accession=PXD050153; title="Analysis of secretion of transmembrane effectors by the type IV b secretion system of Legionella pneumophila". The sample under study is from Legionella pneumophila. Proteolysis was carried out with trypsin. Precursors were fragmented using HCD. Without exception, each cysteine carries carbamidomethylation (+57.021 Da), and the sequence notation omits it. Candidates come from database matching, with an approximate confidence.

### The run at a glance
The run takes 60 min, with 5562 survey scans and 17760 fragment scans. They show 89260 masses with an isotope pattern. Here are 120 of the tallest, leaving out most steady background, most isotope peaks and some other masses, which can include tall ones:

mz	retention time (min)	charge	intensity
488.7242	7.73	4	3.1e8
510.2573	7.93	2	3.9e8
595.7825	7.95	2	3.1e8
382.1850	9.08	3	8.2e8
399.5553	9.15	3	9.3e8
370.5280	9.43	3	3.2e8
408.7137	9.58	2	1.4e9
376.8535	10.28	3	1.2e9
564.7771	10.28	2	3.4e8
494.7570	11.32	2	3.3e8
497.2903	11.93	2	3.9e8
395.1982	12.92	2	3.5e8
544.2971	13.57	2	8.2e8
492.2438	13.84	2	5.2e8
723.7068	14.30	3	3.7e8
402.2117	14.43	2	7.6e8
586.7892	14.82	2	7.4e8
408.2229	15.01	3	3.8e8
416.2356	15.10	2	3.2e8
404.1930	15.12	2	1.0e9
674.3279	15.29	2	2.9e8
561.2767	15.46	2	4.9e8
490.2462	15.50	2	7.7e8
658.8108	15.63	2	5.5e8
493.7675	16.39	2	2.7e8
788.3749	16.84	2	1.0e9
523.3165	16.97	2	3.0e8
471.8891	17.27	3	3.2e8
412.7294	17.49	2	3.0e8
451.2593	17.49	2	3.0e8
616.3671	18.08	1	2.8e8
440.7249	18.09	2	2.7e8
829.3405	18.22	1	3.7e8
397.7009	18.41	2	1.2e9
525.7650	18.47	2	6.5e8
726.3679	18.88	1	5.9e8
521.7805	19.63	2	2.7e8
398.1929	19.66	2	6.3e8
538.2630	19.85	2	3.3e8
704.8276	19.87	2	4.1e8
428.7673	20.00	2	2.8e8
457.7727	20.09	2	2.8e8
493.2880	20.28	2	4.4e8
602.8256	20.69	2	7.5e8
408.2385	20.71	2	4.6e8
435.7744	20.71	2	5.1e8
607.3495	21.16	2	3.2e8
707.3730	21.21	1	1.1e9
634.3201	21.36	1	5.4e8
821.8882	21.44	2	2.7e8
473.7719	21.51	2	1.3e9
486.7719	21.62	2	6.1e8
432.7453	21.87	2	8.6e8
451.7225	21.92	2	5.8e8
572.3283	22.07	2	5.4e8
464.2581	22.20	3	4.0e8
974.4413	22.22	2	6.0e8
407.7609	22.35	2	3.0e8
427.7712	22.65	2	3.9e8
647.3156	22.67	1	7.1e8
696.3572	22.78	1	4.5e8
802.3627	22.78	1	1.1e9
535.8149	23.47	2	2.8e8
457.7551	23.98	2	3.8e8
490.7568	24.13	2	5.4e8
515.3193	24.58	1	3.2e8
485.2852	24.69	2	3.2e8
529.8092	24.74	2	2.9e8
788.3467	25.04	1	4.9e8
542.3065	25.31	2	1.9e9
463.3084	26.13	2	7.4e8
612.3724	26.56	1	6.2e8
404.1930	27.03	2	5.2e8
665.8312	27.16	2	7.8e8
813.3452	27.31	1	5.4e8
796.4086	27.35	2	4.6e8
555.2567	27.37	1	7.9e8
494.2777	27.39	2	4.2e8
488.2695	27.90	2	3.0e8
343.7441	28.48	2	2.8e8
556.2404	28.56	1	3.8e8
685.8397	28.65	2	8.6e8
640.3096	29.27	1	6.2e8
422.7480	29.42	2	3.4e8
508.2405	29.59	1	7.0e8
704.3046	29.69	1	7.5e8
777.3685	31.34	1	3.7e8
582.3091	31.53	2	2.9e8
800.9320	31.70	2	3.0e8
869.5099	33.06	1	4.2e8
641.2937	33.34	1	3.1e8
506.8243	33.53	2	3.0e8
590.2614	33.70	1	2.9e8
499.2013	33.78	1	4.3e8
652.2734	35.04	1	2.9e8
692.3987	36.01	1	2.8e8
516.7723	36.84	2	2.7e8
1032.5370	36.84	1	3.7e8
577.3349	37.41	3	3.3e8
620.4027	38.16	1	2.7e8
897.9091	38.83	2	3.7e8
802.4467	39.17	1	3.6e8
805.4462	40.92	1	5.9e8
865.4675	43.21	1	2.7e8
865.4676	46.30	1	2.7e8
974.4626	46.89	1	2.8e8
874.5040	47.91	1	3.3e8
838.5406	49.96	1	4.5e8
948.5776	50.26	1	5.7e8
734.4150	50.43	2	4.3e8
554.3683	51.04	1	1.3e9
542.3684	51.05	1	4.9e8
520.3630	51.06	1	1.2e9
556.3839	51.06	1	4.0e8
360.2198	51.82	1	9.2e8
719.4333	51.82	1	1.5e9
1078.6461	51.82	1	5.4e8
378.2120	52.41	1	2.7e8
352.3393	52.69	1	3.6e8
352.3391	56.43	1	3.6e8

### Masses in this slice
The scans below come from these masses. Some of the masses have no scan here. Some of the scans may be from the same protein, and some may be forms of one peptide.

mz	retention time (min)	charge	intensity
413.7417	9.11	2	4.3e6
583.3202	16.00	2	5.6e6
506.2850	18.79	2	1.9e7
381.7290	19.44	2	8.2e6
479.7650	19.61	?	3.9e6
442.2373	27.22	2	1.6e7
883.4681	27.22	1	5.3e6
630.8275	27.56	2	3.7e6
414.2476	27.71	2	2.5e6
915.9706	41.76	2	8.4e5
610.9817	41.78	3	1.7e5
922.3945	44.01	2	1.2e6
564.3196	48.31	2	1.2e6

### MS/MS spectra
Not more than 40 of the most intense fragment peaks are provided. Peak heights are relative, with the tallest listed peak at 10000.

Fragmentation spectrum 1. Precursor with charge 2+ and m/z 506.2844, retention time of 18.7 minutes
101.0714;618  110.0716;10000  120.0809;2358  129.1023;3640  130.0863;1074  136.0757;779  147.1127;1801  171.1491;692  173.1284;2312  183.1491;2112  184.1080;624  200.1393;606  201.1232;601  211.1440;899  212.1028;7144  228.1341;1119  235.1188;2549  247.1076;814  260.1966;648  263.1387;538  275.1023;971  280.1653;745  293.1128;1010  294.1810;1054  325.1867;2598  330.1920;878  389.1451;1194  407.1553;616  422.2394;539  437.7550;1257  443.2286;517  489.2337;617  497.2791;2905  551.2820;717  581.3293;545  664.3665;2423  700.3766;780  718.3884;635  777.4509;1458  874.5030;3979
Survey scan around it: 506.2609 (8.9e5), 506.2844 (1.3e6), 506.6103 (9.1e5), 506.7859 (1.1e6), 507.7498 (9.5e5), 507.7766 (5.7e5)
Fragment matches: 147.1127 (y1), 294.1810 (y2), 422.2394 (y3), 551.2820 (y4), 664.3665 (y5), 777.4509 (y6), 874.5030 (y7), 437.7550 (y7(2+)), 235.1188 (b2), 718.3884 (b6), 129.1023 (y1-H2O), 130.0863 (y1-NH3), 330.1920 (b3-H2O), 700.3766 (b6-H2O), 497.2791 (p-H2O(2+)), 183.1491 (internal-PI-CO), 211.1440 (internal-PI), 581.3293 (internal-PILEQ), 101.0714 (immonium Q), 110.0716 (immonium H), 120.0809 (immonium F)
Candidate peptides:
- HPILEQFK [high, 99%]
From: Outer membrane beta-barrel protein (JBJ86_02645, A0AAN5PHE2)

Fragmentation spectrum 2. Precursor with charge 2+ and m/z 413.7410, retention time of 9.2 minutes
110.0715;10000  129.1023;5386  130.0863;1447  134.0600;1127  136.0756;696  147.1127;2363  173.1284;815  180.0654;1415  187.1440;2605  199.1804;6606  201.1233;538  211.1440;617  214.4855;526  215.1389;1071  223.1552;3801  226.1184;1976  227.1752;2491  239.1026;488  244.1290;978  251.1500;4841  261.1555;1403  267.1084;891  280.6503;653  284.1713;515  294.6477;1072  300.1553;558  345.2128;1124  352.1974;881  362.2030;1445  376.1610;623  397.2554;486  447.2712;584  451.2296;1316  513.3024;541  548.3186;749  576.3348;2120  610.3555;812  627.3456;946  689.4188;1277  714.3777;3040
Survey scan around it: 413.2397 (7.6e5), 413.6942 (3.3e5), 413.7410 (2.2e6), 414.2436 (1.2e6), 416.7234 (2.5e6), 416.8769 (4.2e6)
Fragment matches: 147.1127 (y1), 261.1555 (y2), 362.2030 (y3), 576.3348 (y5), 689.4188 (y6), 345.2128 (y6(2+)), 251.1500 (b2), 352.1974 (b3), 129.1023 (y1-H2O), 130.0863 (y1-NH3), 244.1290 (y2-NH3), 447.2712 (b4-H2O), 548.3186 (b5-H2O), 223.1552 (a2), 187.1440 (internal-LT-CO), 215.1389 (internal-LT), 110.0715 (immonium H)
Candidate peptides:
- HLTITNK [high, 99%]
From: Elongation factor G (fusA, Q5ZYP6)

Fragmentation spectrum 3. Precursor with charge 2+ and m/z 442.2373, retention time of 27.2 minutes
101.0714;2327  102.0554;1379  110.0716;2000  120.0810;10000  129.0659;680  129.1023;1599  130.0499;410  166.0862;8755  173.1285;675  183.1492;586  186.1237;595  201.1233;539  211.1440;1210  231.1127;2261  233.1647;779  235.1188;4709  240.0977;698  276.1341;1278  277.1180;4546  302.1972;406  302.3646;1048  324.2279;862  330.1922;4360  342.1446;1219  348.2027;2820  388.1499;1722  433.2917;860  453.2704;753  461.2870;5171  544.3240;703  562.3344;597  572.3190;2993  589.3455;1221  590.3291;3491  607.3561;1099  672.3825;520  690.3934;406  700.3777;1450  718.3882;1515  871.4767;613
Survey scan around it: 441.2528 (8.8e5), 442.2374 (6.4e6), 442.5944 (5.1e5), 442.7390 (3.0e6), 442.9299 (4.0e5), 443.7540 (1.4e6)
Against scan 1, the neutral mass is about 128.09 Da lighter. Recurring here: scan 1's b2 and b6. Moved by the same mass: scan 1's y2 to 166.0862 (y1 here).
Fragment matches: 166.0862 (y1), 235.1188 (b2), 348.2027 (b3), 461.2870 (b4), 590.3291 (b5), 718.3882 (b6), 276.1341 (y2-H2O), 277.1180 (y2-NH3), 330.1922 (b3-H2O), 572.3190 (b5-H2O), 700.3777 (b6-H2O), 433.2917 (a4), 562.3344 (a5), 690.3934 (a6), 183.1492 (internal-PI-CO), 211.1440 (internal-PI), 324.2279 (internal-PIL), 453.2704 (internal-PILE), 101.0714 (immonium Q), 102.0554 (immonium E), 110.0716 (immonium H), 120.0810 (immonium F)
Candidate peptides:
- HPILEQF [high, 98%]
From: Outer membrane beta-barrel protein (JBJ86_02645, A0AAN5PHE2)

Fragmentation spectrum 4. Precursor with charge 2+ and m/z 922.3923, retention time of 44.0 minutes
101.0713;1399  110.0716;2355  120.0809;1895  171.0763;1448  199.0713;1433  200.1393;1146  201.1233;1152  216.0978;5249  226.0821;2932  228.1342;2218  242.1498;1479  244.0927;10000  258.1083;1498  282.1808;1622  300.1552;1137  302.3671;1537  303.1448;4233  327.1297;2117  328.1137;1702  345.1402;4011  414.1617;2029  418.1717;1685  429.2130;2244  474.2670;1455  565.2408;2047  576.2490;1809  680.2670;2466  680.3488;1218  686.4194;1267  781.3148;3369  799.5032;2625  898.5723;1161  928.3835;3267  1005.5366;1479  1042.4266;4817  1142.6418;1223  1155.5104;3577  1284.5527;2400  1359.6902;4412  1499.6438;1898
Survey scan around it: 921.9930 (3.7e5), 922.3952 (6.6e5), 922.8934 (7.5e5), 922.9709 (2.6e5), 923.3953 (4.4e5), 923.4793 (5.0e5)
Fragment matches: 303.1448 (y2), 418.1717 (y3), 565.2408 (y4), 680.2670 (y5), 781.3148 (y6), 928.3835 (y7), 1042.4266 (y8), 1155.5104 (y9), 1284.5527 (y10), 1499.6438 (y12), 244.0927 (b2), 345.1402 (b3), 226.0821 (b2-H2O), 327.1297 (b3-H2O), 328.1137 (b3-NH3), 414.1617 (b4-H2O), 216.0978 (a2), 200.1393 (internal-LN-CO), 228.1342 (internal-LN), 258.1083 (internal-QE), 101.0713 (immonium Q), 110.0716 (immonium H), 120.0809 (immonium F)
Candidate peptides:
- NETSQELNFTDFDHF [high, 99%]
From: Outer membrane beta-barrel protein (JBJ86_02645, A0AAN5PHE2)

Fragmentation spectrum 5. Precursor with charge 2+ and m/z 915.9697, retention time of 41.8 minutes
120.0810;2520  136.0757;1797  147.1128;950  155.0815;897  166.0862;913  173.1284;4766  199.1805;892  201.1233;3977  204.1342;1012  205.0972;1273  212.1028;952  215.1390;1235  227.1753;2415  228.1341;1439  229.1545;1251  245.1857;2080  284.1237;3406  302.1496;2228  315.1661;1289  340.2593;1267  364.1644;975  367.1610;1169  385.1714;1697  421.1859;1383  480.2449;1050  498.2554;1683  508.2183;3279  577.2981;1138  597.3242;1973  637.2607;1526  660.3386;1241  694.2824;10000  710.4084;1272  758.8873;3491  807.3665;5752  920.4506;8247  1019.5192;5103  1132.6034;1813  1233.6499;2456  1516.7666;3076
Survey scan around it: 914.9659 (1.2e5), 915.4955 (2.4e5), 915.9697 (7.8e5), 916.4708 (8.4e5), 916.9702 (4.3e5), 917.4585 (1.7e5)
Fragment matches: 147.1128 (y1), 204.1342 (y2), 364.1644 (y3), 421.1859 (y4), 508.2183 (y5), 637.2607 (y6), 694.2824 (y7), 807.3665 (y8), 920.4506 (y9), 1019.5192 (y10), 1132.6034 (y11), 1233.6499 (y12), 1516.7666 (y15), 758.8873 (y15(2+)), 201.1233 (b2), 315.1661 (b3), 173.1284 (a2), 155.0815 (internal-PG), 199.1805 (internal-LL-CO), 212.1028 (internal-NP), 215.1390 (internal-TL), 227.1753 (internal-LL), 228.1341 (internal-LN), 284.1237 (internal-PGE), 385.1714 (internal-PGET), 498.2554 (internal-PGETL), 597.3242 (internal-PGETLV)
Candidate peptides:
- SLNPGETLVLLGESGCGK [high, 99%]
From: ABC-type dipeptide transporter (JBJ86_09200, A0AAN5T0W8)

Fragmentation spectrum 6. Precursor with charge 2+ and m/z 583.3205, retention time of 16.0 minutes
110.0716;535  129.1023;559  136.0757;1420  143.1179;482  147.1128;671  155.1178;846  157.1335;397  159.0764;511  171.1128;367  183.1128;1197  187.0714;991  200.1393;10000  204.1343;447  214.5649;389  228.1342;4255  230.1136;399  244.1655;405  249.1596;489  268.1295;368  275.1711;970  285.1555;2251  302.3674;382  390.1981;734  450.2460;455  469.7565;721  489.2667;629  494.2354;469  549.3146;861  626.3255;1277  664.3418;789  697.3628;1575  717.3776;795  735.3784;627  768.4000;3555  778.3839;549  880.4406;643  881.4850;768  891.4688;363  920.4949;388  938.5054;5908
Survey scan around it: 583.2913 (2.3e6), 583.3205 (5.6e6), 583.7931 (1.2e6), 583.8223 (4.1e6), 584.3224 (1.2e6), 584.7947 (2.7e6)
Fragment matches: 147.1128 (y1), 204.1343 (y2), 275.1711 (y3), 390.1981 (y4), 489.2667 (y5), 626.3255 (y6), 697.3628 (y7), 768.4000 (y8), 881.4850 (y9), 938.5054 (y10), 469.7565 (y10(2+)), 228.1342 (b2), 285.1555 (b3), 891.4688 (b9), 129.1023 (y1-H2O), 920.4949 (y10-H2O), 268.1295 (b3-NH3), 200.1393 (a2), 143.1179 (internal-IG-CO), 159.0764 (internal-DA-CO), 171.1128 (internal-IG), 187.0714 (internal-DA), 110.0716 (immonium H)
Candidate peptides:
- NIGIAAHVDAGK [high, 99%]
From: Elongation factor G (fusA, Q5ZYP6)

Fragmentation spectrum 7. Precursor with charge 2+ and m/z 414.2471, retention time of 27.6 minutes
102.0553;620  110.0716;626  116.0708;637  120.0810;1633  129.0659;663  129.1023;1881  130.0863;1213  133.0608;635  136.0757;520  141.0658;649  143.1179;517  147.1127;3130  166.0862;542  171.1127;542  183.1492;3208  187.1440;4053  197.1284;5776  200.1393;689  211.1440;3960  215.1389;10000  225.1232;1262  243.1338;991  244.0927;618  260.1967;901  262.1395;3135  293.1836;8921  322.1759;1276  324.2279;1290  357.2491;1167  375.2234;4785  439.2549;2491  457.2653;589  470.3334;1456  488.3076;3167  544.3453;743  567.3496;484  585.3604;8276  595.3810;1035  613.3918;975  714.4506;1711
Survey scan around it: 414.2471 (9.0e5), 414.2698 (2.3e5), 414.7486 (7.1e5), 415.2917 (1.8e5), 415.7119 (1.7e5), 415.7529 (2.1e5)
Fragment matches: 147.1127 (y1), 262.1395 (y2), 375.2234 (y3), 488.3076 (y4), 585.3604 (y5), 293.1836 (y5(2+)), 243.1338 (b2), 129.1023 (y1-H2O), 130.0863 (y1-NH3), 567.3496 (y5-H2O), 225.1232 (b2-H2O), 322.1759 (b3-H2O), 102.0553 (a1), 215.1389 (a2), 183.1492 (internal-LP-CO), 211.1440 (internal-LP), 324.2279 (internal-LPL), 439.2549 (internal-PLLD)
Candidate peptides:
- ELPLLDK [fairly high, 95%]
From: ABC-type dipeptide transporter (JBJ86_09200, A0AAN5T0W8)

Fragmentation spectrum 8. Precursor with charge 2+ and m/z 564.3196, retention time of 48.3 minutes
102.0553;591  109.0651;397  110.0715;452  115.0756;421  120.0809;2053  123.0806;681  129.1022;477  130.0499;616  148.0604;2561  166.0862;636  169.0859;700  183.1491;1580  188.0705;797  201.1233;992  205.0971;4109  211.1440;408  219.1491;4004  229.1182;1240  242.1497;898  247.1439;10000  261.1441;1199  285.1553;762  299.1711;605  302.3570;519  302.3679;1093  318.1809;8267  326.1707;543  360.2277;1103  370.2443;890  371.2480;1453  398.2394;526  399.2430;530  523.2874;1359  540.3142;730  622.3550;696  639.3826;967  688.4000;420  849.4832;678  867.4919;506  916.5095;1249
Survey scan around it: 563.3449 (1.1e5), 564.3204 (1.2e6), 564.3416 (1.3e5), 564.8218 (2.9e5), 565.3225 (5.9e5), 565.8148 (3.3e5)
Fragment matches: 148.0604 (y1), 261.1441 (y2), 242.1497 (b2), 540.3142 (b5), 639.3826 (b6), 867.4919 (b8), 130.0499 (y1-H2O), 523.2874 (b5-NH3), 622.3550 (b6-NH3), 849.4832 (b8-H2O), 102.0553 (immonium E)
Candidate peptides:
- QLLNAVLDIE [high, 99%]
From: ABC-type dipeptide transporter (JBJ86_09200, A0AAN5T0W8)

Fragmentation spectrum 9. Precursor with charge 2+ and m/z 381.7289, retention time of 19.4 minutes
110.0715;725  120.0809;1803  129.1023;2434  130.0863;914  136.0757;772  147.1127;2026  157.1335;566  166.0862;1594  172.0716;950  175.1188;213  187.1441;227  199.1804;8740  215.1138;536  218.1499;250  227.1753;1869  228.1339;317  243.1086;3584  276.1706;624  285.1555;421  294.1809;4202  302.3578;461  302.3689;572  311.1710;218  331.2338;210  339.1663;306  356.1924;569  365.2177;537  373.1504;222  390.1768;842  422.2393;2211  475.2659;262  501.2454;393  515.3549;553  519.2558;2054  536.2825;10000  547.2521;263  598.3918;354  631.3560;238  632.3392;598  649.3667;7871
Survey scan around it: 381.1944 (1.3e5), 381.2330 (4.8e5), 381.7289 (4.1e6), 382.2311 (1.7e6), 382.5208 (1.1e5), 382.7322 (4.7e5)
Fragment matches: 147.1127 (y1), 294.1809 (y2), 365.2177 (y3), 422.2393 (y4), 536.2825 (y5), 649.3667 (y6), 227.1753 (b2), 129.1023 (y1-H2O), 130.0863 (y1-NH3), 276.1706 (y2-H2O), 519.2558 (y5-NH3), 632.3392 (y6-NH3), 199.1804 (a2), 172.0716 (internal-NG), 228.1339 (internal-LN), 243.1086 (internal-NGA), 285.1555 (internal-LNG), 356.1924 (internal-LNGA), 390.1768 (internal-NGAF), 120.0809 (immonium F)
Candidate peptides:
- ILNGAFK [high, 98%]
From: Outer membrane beta-barrel protein (JBJ86_02645, A0AAN5PHE2)

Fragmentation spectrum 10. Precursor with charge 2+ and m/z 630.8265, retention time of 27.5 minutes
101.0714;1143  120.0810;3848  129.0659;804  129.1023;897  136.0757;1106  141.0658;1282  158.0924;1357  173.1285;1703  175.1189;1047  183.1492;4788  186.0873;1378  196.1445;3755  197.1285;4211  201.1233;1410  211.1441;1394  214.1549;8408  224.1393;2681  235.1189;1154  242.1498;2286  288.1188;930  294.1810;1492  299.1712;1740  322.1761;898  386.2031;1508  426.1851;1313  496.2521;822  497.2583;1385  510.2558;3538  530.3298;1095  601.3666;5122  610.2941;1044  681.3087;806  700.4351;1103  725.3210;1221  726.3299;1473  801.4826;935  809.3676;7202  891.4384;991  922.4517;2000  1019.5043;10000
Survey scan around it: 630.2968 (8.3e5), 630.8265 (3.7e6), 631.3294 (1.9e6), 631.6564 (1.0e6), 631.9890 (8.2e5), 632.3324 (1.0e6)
Fragment matches: 294.1810 (y2), 681.3087 (y5), 809.3676 (y7), 922.4517 (y8), 1019.5043 (y9), 510.2558 (y9(2+)), 242.1498 (b2), 129.1023 (y1-H2O), 224.1393 (b2-H2O), 322.1761 (b3-NH3), 101.0714 (a1), 214.1549 (a2), 129.0659 (internal-GA), 183.1492 (internal-LP-CO), 211.1441 (internal-LP), 120.0810 (immonium F)
Candidate peptides:
- QLPIGAEEEFK [high, 99%]
From: Elongation factor G (fusA, Q5ZYP6)

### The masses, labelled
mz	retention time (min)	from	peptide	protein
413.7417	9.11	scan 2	HLTITNK	fusA
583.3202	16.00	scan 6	NIGIAAHVDAGK	fusA
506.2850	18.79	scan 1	HPILEQFK	Outer membrane beta-barrel protein (A0AAN5PHE2)
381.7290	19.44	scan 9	ILNGAFK	Outer membrane beta-barrel protein (A0AAN5PHE2)
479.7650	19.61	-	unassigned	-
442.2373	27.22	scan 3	HPILEQF	Outer membrane beta-barrel protein (A0AAN5PHE2)
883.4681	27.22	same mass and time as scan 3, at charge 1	HPILEQF	Outer membrane beta-barrel protein (A0AAN5PHE2)
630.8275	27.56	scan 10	QLPIGAEEEFK	fusA
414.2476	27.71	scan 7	ELPLLDK	ABC-type dipeptide transporter (A0AAN5T0W8)
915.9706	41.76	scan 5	SLNPGETLVLLGESGCGK	ABC-type dipeptide transporter (A0AAN5T0W8)
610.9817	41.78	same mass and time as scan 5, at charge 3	SLNPGETLVLLGESGCGK	ABC-type dipeptide transporter (A0AAN5T0W8)
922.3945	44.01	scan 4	NETSQELNFTDFDHF	Outer membrane beta-barrel protein (A0AAN5PHE2)
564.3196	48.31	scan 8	QLLNAVLDIE	ABC-type dipeptide transporter (A0AAN5T0W8)

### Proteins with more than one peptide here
- Scans 1, 3, 4 and 9: 4 peptides of Outer membrane beta-barrel protein (JBJ86_02645, A0AAN5PHE2). These scans cover residues 57-71, 123-129 and 239-246 of its 254 residues.
- Scans 2, 6 and 10: 3 peptides of Elongation factor G (fusA, Q5ZYP6). These scans cover residues 10-21, 168-178 and 252-258 of its 694 residues.
- Scans 5, 7 and 8: 3 peptides of ABC-type dipeptide transporter (JBJ86_09200, A0AAN5T0W8). These scans cover residues 34-51, 328-334 and 597-606 of its 606 residues.